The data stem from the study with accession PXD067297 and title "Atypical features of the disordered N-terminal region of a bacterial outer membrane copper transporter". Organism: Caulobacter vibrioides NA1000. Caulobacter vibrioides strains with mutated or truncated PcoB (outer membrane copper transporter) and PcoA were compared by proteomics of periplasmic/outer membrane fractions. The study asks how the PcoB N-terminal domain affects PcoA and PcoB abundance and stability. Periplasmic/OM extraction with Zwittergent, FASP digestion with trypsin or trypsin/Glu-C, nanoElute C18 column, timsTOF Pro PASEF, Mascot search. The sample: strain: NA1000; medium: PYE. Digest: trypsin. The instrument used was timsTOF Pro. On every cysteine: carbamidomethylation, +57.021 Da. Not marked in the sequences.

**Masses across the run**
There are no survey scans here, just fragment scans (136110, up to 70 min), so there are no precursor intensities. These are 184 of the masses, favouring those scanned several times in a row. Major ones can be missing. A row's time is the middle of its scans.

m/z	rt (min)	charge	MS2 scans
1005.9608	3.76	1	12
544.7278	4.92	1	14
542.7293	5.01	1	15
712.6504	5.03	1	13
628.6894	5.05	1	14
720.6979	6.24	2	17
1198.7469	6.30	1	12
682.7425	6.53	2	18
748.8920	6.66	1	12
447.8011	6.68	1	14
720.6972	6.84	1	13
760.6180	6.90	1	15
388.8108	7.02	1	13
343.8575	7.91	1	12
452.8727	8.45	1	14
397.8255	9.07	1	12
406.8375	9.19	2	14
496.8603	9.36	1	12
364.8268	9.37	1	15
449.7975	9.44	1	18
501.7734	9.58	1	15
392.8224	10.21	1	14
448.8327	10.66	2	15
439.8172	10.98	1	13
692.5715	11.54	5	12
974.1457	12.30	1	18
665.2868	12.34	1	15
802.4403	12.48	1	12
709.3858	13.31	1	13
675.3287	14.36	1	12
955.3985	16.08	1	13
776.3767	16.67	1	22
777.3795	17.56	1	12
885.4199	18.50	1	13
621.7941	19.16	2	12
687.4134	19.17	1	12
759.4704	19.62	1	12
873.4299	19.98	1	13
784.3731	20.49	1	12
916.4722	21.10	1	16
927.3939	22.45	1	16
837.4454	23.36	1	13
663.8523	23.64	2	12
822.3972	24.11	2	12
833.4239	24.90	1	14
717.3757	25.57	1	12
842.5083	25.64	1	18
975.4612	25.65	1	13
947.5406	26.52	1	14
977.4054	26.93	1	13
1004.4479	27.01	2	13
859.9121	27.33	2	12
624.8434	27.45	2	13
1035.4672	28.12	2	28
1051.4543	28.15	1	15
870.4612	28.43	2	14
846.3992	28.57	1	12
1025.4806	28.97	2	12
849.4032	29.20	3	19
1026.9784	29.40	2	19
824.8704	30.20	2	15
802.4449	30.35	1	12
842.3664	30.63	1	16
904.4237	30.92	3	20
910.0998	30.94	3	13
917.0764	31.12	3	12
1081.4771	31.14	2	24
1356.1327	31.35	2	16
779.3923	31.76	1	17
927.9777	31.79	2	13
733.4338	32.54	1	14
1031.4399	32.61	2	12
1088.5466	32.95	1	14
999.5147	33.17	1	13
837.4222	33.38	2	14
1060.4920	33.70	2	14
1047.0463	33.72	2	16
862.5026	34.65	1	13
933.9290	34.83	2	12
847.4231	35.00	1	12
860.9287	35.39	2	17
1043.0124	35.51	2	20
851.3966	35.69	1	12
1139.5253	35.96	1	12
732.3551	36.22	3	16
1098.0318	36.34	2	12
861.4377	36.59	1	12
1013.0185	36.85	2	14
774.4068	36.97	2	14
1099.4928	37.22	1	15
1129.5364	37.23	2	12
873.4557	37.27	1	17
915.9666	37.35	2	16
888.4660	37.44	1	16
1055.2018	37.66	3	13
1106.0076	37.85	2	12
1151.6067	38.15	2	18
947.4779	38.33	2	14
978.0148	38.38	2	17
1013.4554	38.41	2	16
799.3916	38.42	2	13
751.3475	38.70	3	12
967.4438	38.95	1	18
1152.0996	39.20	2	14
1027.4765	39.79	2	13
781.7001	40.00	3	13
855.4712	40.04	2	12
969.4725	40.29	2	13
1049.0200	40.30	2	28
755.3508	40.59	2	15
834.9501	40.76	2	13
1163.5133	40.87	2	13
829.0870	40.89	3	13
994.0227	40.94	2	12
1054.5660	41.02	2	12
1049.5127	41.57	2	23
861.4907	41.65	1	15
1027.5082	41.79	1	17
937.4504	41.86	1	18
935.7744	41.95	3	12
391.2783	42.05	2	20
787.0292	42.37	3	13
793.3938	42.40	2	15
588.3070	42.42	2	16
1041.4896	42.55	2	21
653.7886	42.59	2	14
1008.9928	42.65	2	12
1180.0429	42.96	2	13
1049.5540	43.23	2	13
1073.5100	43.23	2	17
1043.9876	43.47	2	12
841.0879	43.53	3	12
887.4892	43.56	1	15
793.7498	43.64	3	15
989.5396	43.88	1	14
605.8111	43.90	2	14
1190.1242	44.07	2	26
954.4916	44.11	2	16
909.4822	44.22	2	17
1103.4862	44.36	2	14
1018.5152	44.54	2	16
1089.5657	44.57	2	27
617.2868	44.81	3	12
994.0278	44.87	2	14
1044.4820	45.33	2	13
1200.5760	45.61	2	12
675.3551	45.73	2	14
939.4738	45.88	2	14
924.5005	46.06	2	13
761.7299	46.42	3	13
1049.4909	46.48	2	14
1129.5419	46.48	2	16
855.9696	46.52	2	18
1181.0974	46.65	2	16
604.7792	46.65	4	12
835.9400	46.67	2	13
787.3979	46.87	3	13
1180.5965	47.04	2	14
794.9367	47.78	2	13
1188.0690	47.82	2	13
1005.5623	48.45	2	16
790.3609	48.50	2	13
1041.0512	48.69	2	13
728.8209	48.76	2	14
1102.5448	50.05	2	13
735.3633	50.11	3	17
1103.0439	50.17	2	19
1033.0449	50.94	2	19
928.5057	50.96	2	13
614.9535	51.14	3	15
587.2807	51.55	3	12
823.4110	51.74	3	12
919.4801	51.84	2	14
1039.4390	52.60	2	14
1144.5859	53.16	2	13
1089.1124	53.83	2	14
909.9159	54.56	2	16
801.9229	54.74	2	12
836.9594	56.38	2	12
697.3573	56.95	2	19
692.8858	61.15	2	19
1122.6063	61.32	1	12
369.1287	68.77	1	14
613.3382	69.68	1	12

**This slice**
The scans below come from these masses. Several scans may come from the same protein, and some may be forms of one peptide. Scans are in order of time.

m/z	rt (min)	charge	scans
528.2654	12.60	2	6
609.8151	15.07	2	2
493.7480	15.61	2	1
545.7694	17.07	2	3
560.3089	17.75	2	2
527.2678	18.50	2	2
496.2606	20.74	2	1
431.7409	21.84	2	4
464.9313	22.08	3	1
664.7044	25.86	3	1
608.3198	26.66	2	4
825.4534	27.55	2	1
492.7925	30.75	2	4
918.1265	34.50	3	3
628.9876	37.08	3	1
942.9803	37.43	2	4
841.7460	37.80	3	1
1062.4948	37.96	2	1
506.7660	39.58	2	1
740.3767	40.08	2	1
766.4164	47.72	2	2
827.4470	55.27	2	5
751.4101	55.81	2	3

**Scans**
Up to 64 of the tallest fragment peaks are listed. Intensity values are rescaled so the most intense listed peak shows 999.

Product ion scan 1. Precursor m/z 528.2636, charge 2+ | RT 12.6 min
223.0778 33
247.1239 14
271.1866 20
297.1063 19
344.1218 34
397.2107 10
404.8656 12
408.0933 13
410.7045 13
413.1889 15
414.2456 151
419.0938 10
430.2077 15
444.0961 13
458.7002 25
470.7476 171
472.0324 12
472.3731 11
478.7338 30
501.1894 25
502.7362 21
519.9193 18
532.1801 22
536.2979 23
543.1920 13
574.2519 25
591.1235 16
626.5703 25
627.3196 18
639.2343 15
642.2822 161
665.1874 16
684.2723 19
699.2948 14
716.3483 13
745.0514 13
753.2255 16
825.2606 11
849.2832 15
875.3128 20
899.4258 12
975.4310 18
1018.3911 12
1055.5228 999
Ranking: {"DGTRPDPAAR": "outside chance"}
What each peak is: y4+ = 414.2456, b4+ = 430.2077, y9++ = 470.7476, b6+ = 642.2822, parent+ = 1055.5228

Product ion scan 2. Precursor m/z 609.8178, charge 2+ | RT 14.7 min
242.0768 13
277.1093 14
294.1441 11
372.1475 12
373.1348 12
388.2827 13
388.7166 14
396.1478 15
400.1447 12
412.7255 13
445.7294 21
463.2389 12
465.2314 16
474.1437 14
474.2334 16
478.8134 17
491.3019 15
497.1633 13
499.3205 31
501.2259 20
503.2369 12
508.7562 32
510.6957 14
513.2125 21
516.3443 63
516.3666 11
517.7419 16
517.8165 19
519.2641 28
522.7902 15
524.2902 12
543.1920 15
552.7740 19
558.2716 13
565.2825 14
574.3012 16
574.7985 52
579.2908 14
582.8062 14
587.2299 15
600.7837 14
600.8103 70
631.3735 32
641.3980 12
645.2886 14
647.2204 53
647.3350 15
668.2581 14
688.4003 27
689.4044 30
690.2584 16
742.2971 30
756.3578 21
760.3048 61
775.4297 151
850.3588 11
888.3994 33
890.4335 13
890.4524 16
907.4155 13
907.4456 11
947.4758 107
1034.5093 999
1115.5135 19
Ranking: {"AISGDSGDQLKK": "secure"}
What each peak is: y8++ = 445.7294, y9-H2O++ = 465.2314, y4-NH3+ = 499.3205, y10-H2O++ = 508.7562, y4+ = 516.3443, y11++ = 574.3012, parent-H2O++ = 600.8103, y5+ = 631.3735, y6+ = 688.4003, y7+ = 775.4297, y8+ = 890.4524, y9+ = 947.4758, y10+ = 1034.5093

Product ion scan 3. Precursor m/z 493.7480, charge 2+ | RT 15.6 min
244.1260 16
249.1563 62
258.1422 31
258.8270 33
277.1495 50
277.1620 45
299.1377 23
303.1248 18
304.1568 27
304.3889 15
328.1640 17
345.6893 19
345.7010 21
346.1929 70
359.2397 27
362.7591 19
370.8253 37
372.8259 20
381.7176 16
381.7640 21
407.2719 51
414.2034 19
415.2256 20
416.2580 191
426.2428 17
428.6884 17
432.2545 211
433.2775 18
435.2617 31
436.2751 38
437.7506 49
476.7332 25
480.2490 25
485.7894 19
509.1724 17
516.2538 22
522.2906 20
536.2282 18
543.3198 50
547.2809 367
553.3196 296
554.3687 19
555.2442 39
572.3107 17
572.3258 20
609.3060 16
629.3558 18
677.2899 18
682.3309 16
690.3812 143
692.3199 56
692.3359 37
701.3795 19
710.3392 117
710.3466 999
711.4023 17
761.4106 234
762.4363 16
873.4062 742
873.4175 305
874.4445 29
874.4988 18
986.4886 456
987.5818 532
Ranking: {"LYYDKER": "secure"}
What each peak is: internal DK = 244.1260, a2+ = 249.1563, internal KE = 258.1422, b2+ = 277.1495, y2+ = 304.1568, y3-NH3+ = 415.2256, y6-NH3++ = 428.6884, y3+ = 432.2545, y4+ = 547.2809, b4+ = 555.2442, y5-H2O+ = 692.3359, y5+ = 710.3466, y6+ = 873.4062, parent+ = 986.4886

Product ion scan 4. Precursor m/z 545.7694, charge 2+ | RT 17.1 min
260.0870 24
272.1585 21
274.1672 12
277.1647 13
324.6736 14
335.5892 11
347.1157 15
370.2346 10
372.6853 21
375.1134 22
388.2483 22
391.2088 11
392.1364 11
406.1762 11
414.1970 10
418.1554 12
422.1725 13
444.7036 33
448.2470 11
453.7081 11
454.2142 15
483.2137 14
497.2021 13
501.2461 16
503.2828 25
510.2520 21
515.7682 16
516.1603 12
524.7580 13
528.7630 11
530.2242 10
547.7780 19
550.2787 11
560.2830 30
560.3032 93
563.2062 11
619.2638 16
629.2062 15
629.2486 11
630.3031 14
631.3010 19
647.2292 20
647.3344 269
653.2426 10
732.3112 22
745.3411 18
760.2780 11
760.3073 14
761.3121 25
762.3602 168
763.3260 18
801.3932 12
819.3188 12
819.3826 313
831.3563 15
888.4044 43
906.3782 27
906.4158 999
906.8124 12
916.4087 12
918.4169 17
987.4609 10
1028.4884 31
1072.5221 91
Compared with scan 2, the neutral mass is about 128.10 Da lighter. Moved by the same mass: that scan's y5+ to 503.2828 (y4+ here), y6+ to 560.3032 (y5+ here), y7+ to 647.3344 (y6+ here), y8+ to 762.3602 (y7+ here), y9+ to 819.3826 (y8+ here).
Ranking: {"AISGDSGDQLK": "secure"}
What each peak is: internal SGD = 260.0870, b3+ = 272.1585, internal DSGD = 375.1134, internal GDQL = 414.1970, y9-H2O++ = 444.7036, y9++ = 453.7081, y10-H2O++ = 501.2461, y4+ = 503.2828, y10++ = 510.2520, y5+ = 560.3032, y6-NH3+ = 630.3031, y6+ = 647.3344, y7-NH3+ = 745.3411, y7+ = 762.3602, y8+ = 819.3826, y9-H2O+ = 888.4044, y9+ = 906.4158

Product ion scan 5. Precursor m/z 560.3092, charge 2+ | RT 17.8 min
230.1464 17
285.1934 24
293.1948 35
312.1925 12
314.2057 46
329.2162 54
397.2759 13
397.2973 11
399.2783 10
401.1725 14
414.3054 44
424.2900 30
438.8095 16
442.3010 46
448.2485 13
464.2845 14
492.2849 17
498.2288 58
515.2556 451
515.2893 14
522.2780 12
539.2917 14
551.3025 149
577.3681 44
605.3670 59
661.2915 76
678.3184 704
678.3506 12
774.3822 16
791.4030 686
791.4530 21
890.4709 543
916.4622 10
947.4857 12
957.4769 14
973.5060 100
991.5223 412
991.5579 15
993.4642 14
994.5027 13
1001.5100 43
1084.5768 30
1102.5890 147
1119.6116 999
Ranking: {"KTVIYPNER": "secure"}
What each peak is: b2+ = 230.1464, b3-NH3+ = 312.1925, internal TVI = 314.2057, b3+ = 329.2162, y3-NH3+ = 401.1725, a4+ = 414.3054, b4-H2O+ = 424.2900, b4+ = 442.3010, y4-NH3+ = 498.2288, y4+ = 515.2556, parent-H2O++ = 551.3025, a5+ = 577.3681, b5+ = 605.3670, y5-NH3+ = 661.2915, y5+ = 678.3184, y6-NH3+ = 774.3822, y6+ = 791.4030, y7+ = 890.4709, y8-H2O+ = 973.5060, y8+ = 991.5223, parent+ = 1119.6116

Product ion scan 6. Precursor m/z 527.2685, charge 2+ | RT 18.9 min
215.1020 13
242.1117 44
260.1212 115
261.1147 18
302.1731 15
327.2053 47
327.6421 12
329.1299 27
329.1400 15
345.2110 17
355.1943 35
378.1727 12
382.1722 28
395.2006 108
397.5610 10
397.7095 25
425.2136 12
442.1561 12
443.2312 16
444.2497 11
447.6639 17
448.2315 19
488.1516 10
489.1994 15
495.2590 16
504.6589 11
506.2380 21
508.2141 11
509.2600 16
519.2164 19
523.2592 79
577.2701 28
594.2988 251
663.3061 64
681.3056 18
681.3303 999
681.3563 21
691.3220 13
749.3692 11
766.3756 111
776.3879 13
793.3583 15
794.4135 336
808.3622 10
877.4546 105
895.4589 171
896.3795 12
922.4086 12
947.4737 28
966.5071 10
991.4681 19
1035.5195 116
Ranking: {"SATISAQGYR": "secure"}
What each peak is: b3-H2O+ = 242.1117, b3+ = 260.1212, b4-H2O+ = 355.1943, y3-NH3+ = 378.1727, y3+ = 395.2006, y7++ = 397.7095, y8++ = 448.2315, y4-NH3+ = 506.2380, y4+ = 523.2592, y5-NH3+ = 577.2701, y5+ = 594.2988, y6+ = 681.3303, y7+ = 794.4135, y8-H2O+ = 877.4546, y8+ = 895.4589, y9+ = 966.5071

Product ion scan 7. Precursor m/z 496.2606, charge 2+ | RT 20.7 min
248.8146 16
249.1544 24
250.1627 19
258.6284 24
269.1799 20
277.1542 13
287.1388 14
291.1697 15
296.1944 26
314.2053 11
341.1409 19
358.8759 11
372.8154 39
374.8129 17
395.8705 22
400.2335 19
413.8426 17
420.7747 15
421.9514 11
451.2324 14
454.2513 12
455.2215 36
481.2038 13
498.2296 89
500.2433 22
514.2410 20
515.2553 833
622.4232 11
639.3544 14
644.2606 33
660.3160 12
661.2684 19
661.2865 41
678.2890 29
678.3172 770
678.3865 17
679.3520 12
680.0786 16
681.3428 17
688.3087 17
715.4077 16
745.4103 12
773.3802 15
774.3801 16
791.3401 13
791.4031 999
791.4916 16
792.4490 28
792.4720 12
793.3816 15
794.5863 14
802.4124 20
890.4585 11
Relative to scan 5, this peptide measures about 128.10 Da lighter. Recurring here: scan 5's y4+, y5+, y6+ and y7+. Shifted by that mass: scan 5's b4+ to 314.2053 (b3+ here).
Ranking: {"TVIYPNER": "secure"}
What each peak is: internal IY = 277.1542, b3-H2O+ = 296.1944, b3+ = 314.2053, internal PNE = 341.1409, y4-NH3+ = 498.2296, y4+ = 515.2553, y5-NH3+ = 661.2865, y5+ = 678.3172, y6-H2O+ = 773.3802, y6-NH3+ = 774.3801, y6+ = 791.4031, y7+ = 890.4585

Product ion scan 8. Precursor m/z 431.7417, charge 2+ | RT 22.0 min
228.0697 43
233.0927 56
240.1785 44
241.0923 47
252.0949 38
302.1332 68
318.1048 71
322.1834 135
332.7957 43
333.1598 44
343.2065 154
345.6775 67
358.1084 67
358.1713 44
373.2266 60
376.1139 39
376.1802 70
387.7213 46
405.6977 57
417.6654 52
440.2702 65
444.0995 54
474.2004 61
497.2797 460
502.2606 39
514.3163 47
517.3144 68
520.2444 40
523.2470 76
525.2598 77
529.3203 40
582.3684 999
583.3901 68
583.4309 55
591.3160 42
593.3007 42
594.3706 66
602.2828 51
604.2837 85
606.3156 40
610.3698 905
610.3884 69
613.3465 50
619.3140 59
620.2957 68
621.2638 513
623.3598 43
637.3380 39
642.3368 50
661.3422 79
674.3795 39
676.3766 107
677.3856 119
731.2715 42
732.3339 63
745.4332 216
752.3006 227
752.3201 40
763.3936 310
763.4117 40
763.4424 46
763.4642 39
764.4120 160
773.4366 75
Ranking: {"VSRPGIYA": "secure"}
What each peak is: b3+ = 343.2065, b4+ = 440.2702, b5+ = 497.2797, b6+ = 610.3698, y6+ = 676.3766, a7+ = 745.4332, y7+ = 763.4117, b7+ = 773.4366

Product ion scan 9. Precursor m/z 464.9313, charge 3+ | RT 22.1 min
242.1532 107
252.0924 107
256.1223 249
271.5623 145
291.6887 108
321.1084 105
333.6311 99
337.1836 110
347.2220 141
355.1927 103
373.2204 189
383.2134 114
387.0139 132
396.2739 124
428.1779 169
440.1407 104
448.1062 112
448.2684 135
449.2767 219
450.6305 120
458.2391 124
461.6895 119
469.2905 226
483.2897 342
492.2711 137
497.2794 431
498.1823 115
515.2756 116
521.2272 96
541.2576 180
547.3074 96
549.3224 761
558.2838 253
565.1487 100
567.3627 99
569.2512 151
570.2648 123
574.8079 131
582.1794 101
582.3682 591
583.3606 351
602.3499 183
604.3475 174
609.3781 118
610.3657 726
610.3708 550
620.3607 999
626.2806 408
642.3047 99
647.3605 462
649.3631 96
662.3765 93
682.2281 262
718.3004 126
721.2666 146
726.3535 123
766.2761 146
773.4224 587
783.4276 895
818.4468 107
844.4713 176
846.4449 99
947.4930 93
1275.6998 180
Against scan 8, the neutral mass is about 530.30 Da heavier. Shared peaks include scan 8's b5+, b6+ and b7+.
Ranking: {"VSRPGIYATTVTK": "secure"}
What each peak is: y3+ = 347.2220, y7-H2O++ = 383.2134, y4+ = 448.2684, a5+ = 469.2905, b5+ = 497.2794, b10-NH3++ = 515.2756, y5+ = 549.3224, a6+ = 582.3682, y6-H2O+ = 602.3499, b6+ = 610.3657, y6+ = 620.3607, y12++ = 647.3605, b7+ = 773.4224, y7+ = 783.4276, b8+ = 844.4713, y12-H2O+ = 1275.6998

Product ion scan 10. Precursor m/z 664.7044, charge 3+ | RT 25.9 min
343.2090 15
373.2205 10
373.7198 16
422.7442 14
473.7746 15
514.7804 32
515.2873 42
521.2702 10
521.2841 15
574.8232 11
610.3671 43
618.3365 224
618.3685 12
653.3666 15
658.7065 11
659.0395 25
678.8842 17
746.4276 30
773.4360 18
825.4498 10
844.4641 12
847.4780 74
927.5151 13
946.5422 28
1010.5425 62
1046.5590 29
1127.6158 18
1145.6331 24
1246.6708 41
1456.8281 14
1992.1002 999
Compared with scan 9, this peptide measures about 599.32 Da heavier. Shared peaks include that scan's b6+, b7+ and b8+. Moved by the same mass: that scan's y3+ to 946.5422 (y8+ here).
Ranking: {"VSRPGIYATTVTKPAQFR": "secure"}
What each peak is: b3+ = 343.2090, y6++ = 373.7198, b8++ = 422.7442, y8++ = 473.7746, b10-H2O++ = 514.7804, y9-H2O++ = 515.2873, y4+ = 521.2841, y10++ = 574.8232, b6+ = 610.3671, y5+ = 618.3365, parent-H2O+++ = 658.7065, parent-NH3+++ = 659.0395, b13-H2O++ = 678.8842, y6+ = 746.4276, b7+ = 773.4360, y15++ = 825.4498, b8+ = 844.4641, y7+ = 847.4780, b9-H2O+ = 927.5151, y8+ = 946.5422, b10+ = 1046.5590, b11-H2O+ = 1127.6158, b11+ = 1145.6331, b12+ = 1246.6708, parent+ = 1992.1002

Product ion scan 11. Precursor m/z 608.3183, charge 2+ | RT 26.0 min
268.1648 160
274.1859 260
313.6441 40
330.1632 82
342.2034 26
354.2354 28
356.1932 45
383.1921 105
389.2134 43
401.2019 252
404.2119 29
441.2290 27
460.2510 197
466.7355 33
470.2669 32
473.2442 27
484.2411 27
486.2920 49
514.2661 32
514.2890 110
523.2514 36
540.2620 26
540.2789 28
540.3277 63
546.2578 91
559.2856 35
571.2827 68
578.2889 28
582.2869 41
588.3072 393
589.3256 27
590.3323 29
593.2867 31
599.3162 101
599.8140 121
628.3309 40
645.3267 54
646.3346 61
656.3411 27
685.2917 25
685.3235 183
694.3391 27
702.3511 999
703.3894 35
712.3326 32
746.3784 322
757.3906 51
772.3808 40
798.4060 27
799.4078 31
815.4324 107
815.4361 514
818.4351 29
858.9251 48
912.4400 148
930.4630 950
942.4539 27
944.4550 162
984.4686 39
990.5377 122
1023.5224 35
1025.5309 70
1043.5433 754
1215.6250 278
Ranking: {"ATIDLNQADVR": "secure"}
What each peak is: b3-H2O+ = 268.1648, y2+ = 274.1859, internal TID = 330.1632, internal IDL = 342.2034, internal LNQ = 356.1932, b4-H2O+ = 383.1921, y3+ = 389.2134, b4+ = 401.2019, y4+ = 460.2510, a5+ = 486.2920, b5+ = 514.2890, y5-NH3+ = 571.2827, y5+ = 588.3072, parent-H2O++ = 599.3162, parent-NH3++ = 599.8140, b6+ = 628.3309, y6-NH3+ = 685.3235, y6+ = 702.3511, y7-NH3+ = 798.4060, y7+ = 815.4361, y8-H2O+ = 912.4400, y8+ = 930.4630, b9+ = 942.4539, b10-H2O+ = 1023.5224, y9-H2O+ = 1025.5309, y9+ = 1043.5433, parent+ = 1215.6250

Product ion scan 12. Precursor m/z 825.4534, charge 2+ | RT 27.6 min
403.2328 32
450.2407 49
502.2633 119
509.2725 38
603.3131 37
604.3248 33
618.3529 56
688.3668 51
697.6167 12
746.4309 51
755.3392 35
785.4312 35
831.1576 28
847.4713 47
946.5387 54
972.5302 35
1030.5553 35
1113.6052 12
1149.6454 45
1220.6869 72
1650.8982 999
Relative to scan 10, this peptide measures about 342.20 Da lighter. Shared peaks include scan 10's y6+, y7+ and y8+. Shifted by that mass: scan 10's b8+ to 502.2633 (b5+ here).
Ranking: {"PGIYATTVTKPAQFR": "probable"}
What each peak is: y3+ = 450.2407, b5+ = 502.2633, b6+ = 603.3131, y6+ = 746.4309, y7+ = 847.4713, y8+ = 946.5387, y9-NH3+ = 1030.5553

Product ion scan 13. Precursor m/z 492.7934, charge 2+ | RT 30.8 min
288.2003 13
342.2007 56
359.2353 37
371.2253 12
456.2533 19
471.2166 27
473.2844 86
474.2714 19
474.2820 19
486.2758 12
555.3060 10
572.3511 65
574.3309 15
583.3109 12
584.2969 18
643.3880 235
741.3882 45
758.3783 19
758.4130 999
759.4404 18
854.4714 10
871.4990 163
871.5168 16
Ranking: {"IIDAVNALR": "secure"}
What each peak is: y2+ = 288.2003, b3+ = 342.2007, y3+ = 359.2353, y4-NH3+ = 456.2533, y4+ = 473.2844, y5+ = 572.3511, y6+ = 643.3880, y7-NH3+ = 741.3882, y7+ = 758.4130, y8-NH3+ = 854.4714, y8+ = 871.4990

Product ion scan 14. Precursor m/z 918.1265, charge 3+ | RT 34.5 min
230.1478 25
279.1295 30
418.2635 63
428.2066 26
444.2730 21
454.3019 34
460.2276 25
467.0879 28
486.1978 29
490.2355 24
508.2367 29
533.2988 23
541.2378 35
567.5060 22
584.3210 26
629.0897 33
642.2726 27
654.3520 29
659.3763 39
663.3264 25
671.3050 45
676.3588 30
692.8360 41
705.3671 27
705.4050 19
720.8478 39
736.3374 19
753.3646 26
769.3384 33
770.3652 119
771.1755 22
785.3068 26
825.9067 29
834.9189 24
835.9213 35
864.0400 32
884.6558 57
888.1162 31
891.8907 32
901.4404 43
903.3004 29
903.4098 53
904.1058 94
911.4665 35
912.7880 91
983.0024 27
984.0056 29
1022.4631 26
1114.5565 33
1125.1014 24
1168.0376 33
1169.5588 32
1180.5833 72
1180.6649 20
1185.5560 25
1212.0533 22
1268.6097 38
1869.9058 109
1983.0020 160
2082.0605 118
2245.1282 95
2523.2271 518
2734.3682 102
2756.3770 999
Ranking: {"TKYDYVITTGGIGPTHDDITADSIAK": "probable"}
What each peak is: b2+ = 230.1478, y4+ = 418.2635, b4-H2O+ = 490.2355, b4+ = 508.2367, y5+ = 533.2988, b5+ = 671.3050, b13-H2O++ = 676.3588, y7+ = 705.3671, y14++ = 720.8478, b6+ = 770.3652, y17-NH3++ = 825.9067, b17-H2O++ = 901.4404, y20-H2O++ = 983.0024, y22-NH3++ = 1114.5565, b22++ = 1168.0376, y23++ = 1180.5833, y11+ = 1185.5560, y12-H2O+ = 1268.6097, y19+ = 1869.9058, y20+ = 1983.0020, y21+ = 2082.0605, y22+ = 2245.1282, y24+ = 2523.2271

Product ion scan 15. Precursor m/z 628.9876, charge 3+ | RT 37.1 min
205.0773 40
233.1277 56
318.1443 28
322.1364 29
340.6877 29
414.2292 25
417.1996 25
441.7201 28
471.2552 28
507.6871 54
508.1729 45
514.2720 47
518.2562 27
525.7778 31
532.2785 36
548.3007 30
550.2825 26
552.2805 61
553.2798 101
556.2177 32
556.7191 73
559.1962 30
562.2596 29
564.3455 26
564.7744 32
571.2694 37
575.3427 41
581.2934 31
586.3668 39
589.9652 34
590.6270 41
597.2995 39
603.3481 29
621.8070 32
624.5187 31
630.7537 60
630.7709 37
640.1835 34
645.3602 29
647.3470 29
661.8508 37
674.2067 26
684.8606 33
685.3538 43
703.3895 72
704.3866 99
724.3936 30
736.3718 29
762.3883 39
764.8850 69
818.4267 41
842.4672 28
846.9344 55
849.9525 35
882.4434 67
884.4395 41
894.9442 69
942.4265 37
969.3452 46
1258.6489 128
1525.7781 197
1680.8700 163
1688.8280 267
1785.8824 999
Ranking: {"VPYGTLLCVSDKPLHGE": "secure"}
What each peak is: internal PYG = 318.1443, y6++ = 340.6877, y8++ = 441.7201, b5+ = 518.2562, internal PYGTL = 532.2785, y5+ = 552.2805, y10-H2O++ = 562.2596, y10++ = 571.2694, internal PYGTLL = 645.3602, y8+ = 882.4434, y16-H2O++ = 884.4395, y14+ = 1525.7781, b15+ = 1680.8700, y15+ = 1688.8280, y16+ = 1785.8824

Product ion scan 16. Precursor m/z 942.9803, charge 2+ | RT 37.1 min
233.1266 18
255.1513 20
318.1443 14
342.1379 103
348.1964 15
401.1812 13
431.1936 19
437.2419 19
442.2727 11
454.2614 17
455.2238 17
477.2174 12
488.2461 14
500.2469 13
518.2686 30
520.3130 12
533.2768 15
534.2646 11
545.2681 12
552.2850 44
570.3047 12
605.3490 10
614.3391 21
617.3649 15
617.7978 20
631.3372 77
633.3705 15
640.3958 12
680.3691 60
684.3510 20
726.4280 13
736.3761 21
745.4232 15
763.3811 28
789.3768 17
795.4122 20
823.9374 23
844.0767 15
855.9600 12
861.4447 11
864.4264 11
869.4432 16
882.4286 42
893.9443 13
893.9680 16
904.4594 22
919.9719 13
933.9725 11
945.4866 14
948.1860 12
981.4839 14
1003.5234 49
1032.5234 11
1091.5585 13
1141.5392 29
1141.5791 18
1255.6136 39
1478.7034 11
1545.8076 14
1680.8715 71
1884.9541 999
The same neutral mass as scan 15, in a different charge state and at about the same time. Recurring here: that scan's b5+, b15+, y5+ and y8+.
Ranking: {"VPYGTLLCVSDKPLHGE": "secure"}
What each peak is: internal PYG = 318.1443, y3+ = 342.1379, internal DKPL = 454.2614, y4+ = 455.2238, b5-H2O+ = 500.2469, b5+ = 518.2686, y5-H2O+ = 534.2646, y5+ = 552.2850, b6+ = 631.3372, y6+ = 680.3691, y12++ = 684.3510, b7-H2O+ = 726.4280, y14++ = 763.3811, y7+ = 795.4122, y8-H2O+ = 864.4264, b16++ = 869.4432, y8+ = 882.4286, b8+ = 904.4594, parent-H2O++ = 933.9725, y9+ = 981.4839, b9+ = 1003.5234, y10+ = 1141.5392, b15+ = 1680.8715, parent+ = 1884.9541

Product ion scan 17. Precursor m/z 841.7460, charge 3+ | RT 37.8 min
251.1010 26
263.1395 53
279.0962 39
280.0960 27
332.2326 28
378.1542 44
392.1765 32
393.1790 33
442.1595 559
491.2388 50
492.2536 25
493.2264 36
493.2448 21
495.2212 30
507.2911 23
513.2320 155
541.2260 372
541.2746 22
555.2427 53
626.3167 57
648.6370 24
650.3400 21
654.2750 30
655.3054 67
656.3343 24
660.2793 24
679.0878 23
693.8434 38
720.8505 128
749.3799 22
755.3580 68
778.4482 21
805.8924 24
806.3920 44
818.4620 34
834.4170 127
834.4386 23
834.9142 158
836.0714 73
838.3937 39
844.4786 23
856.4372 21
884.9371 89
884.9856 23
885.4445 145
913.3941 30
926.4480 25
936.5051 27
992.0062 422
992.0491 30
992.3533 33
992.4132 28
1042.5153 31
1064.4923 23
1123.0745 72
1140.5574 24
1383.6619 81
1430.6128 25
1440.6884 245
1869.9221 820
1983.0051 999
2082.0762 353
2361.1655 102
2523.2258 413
Relative to scan 14, the neutral mass is about 229.14 Da lighter. Recurring here: scan 14's y14++, y19+, y20+ and y21+. Moved by the same mass: that scan's b4+ to 279.0962 (b2+ here), b5+ to 442.1595 (b3+ here), b6+ to 541.2260 (b4+ here).
Ranking: {"YDYVITTGGIGPTHDDITADSIAK": "probable"}
What each peak is: a2+ = 251.1010, internal YV = 263.1395, b2+ = 279.0962, b3+ = 442.1595, a4+ = 513.2320, b4+ = 541.2260, y14++ = 720.8505, b6+ = 755.3580, y16++ = 805.8924, y16++ 13C = 806.3920, y8+ = 818.4620, y17++ = 834.4170, y17++ 13C = 834.9142, parent-NH3+++ = 836.0714, b7-H2O+ = 838.3937, y18++ = 884.9371, y18++ 13C = 885.4445, y19-H2O++ = 926.4480, y20++ = 992.0062, y22++ = 1123.0745, b11+ = 1140.5574, y13+ = 1383.6619, y14+ = 1440.6884, y19+ = 1869.9221, y20+ = 1983.0051, y21+ = 2082.0762, parent+ = 2523.2258

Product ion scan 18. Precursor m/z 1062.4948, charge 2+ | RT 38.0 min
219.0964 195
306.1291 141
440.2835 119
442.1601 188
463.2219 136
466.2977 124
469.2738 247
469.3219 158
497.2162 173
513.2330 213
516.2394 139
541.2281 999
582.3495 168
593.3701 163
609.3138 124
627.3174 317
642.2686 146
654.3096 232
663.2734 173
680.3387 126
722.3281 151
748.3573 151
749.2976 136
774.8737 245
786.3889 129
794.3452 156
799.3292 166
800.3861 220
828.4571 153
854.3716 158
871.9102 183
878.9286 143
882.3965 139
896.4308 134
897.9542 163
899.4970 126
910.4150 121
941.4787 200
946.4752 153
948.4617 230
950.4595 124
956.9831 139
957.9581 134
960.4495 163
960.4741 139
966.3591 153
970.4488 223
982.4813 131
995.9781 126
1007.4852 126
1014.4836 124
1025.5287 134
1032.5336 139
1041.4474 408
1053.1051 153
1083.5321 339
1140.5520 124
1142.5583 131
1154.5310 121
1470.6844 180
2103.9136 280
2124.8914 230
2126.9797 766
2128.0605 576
Relative to scan 17, the neutral mass is about 399.24 Da lighter. The peaks in common include scan 17's b3+, b4+ and b11+. Moved by the same mass: that scan's y14+ to 1041.4474 (y10+ here).
Ranking: {"YDYVITTGGIGPTHDDITAD": "probable"}
What each peak is: y3+ = 306.1291, b3+ = 442.1601, a4+ = 513.2330, b4+ = 541.2281, b5+ = 654.3096, b18++ = 960.4495, b9+ = 970.4488, b19++ = 995.9781, y10+ = 1041.4474, b10+ = 1083.5321, b11+ = 1140.5520, y11+ = 1154.5310

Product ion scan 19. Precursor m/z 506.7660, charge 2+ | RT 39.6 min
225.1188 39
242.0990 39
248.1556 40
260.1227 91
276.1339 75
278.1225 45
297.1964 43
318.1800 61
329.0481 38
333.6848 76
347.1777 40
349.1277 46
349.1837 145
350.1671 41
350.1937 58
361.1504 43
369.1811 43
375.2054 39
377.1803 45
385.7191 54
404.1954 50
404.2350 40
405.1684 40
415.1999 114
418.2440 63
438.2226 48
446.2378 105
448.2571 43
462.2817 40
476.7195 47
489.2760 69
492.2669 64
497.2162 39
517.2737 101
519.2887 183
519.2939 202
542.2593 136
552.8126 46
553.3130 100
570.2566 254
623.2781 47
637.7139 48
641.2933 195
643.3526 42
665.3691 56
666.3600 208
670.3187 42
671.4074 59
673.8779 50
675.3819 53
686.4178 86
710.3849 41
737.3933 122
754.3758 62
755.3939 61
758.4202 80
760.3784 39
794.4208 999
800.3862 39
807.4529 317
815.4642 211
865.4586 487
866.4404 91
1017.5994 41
Ranking: {"FAGAFGLAMK": "secure"}
What each peak is: b3+ = 276.1339, internal FGL = 318.1800, y6++ = 333.6848, y3+ = 349.1837, y4+ = 462.2817, y5+ = 519.2939, y6+ = 666.3600, y7+ = 737.3933, y8+ = 794.4208, y9+ = 865.4586

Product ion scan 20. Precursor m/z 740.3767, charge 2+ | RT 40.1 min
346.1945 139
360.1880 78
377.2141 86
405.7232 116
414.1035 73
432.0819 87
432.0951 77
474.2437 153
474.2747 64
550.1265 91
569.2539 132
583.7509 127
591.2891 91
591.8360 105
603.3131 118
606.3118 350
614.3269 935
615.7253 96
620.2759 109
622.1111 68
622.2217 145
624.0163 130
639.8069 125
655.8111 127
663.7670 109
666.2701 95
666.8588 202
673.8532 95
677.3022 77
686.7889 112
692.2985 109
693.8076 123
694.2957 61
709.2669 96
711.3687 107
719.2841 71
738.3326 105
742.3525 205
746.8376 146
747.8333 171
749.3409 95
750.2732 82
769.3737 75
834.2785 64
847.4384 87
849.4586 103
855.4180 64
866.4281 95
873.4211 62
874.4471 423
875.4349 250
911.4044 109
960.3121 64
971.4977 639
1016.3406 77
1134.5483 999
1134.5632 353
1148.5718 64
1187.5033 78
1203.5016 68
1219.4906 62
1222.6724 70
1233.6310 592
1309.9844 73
Ranking: {"SRQEIPYPYVLD": "secure"}
What each peak is: y3+ = 346.1945, y5+ = 606.3118, b5+ = 614.3269, b11++ = 673.8532, b6+ = 711.3687, y6+ = 769.3737, y7+ = 866.4281, b7+ = 874.4471, b8+ = 971.4977, b9+ = 1134.5632, b10+ = 1233.6310

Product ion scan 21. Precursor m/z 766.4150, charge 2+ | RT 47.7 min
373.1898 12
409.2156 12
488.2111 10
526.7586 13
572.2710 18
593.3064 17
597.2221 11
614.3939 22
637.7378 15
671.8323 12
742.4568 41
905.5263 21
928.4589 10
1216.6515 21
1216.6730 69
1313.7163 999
Ranking: {"FAPPDVYGANLVLR": "probable"}
What each peak is: internal PPDVY = 572.2710, y5+ = 614.3939, y7+ = 742.4568, y8+ = 905.5263, y11+ = 1216.6730, y12+ = 1313.7163

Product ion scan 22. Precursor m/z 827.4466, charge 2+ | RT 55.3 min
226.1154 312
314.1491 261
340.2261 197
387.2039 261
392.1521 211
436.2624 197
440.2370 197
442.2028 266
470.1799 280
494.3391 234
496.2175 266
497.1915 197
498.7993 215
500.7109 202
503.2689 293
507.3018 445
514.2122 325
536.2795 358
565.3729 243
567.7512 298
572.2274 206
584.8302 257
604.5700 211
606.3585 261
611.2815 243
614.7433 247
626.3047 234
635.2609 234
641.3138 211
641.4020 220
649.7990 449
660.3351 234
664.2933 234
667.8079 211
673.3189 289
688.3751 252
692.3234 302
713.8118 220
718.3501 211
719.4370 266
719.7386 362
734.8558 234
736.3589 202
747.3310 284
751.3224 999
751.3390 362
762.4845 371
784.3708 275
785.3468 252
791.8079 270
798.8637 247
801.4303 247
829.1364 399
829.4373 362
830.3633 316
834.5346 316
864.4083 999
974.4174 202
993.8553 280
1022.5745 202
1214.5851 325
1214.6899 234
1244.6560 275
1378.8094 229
Ranking: unknown

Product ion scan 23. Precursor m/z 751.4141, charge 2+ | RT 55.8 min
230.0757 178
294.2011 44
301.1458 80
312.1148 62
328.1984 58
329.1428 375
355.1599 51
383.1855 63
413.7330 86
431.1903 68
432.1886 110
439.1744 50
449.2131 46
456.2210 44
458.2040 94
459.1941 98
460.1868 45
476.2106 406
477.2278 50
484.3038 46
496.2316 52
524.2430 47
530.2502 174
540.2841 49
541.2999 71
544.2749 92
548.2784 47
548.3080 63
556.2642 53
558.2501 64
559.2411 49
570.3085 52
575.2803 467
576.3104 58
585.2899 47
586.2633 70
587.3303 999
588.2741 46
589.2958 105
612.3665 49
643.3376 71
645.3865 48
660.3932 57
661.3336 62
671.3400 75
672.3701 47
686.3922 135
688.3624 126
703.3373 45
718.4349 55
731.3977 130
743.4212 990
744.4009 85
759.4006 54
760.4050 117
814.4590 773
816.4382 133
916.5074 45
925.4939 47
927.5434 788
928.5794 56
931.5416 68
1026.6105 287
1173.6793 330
Ranking: {"DNVFVLAGVPAIMR": "secure"}
What each peak is: b2+ = 230.0757, a3+ = 301.1458, b3-NH3+ = 312.1148, b3+ = 329.1428, b4-H2O+ = 458.2040, b4+ = 476.2106, b5-NH3+ = 558.2501, y5-NH3+ = 570.3085, b5+ = 575.2803, y5+ = 587.3303, b6-NH3+ = 671.3400, y6+ = 686.3922, b6+ = 688.3624, y7+ = 743.4212, b7+ = 759.4006, y8+ = 814.4590, y9+ = 927.5434, y10+ = 1026.6105, y11+ = 1173.6793

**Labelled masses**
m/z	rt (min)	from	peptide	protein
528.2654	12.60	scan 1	DGTRPDPAAR (only a guess)	amn, if the peptide is right
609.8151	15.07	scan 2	AISGDSGDQLKK	amn
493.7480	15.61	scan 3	LYYDKER	nuoI
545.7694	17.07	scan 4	AISGDSGDQLK	amn
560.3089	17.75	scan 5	KTVIYPNER	nuoI
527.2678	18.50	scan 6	SATISAQGYR	amn
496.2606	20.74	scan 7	TVIYPNER	nuoI
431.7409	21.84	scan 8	VSRPGIYA	amn
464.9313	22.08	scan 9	VSRPGIYATTVTK	amn
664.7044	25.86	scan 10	VSRPGIYATTVTKPAQFR	amn
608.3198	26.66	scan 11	ATIDLNQADVR	amn
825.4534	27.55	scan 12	PGIYATTVTKPAQFR	amn
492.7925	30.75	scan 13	IIDAVNALR	Competence/damage-inducible protein CinA (A0A0H3CBF9)
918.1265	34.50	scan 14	TKYDYVITTGGIGPTHDDITADSIAK	Competence/damage-inducible protein CinA (A0A0H3CBF9)
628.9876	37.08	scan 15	VPYGTLLCVSDKPLHGE	amn
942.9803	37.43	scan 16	VPYGTLLCVSDKPLHGE	amn
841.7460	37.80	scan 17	YDYVITTGGIGPTHDDITADSIAK	Competence/damage-inducible protein CinA (A0A0H3CBF9)
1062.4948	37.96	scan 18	YDYVITTGGIGPTHDDITAD	Competence/damage-inducible protein CinA (A0A0H3CBF9)
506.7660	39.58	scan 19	FAGAFGLAMK	nuoI
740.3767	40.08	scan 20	SRQEIPYPYVLD	amn
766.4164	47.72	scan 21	FAPPDVYGANLVLR	Competence/damage-inducible protein CinA (A0A0H3CBF9)
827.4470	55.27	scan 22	unknown	-
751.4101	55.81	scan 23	DNVFVLAGVPAIMR	Competence/damage-inducible protein CinA (A0A0H3CBF9)

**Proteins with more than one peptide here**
- Scans 2, 4, 6, 8, 9, 10, 11, 12, 15, 16 and 20: 10 peptides of AMP nucleosidase (amn, A0A0H3C461). These scans cover residues 74-91, 114-136, 357-368, 406-415 and 418-434 of its 484 residues. Scan 1 may belong here too.
- Scans 3, 5, 7 and 19: 4 peptides of NADH-quinone oxidoreductase subunit I (nuoI, Q9A6Y4). These scans cover residues 17-26, 33-41 and 134-140 of its 163 residues.
- Scans 13, 14, 17, 18, 21 and 23: 6 peptides of Competence/damage-inducible protein CinA (CCNA_02756, A0A0H3CBF9). These scans cover residues 53-87, 140-153 and 206-219 of its 252 residues.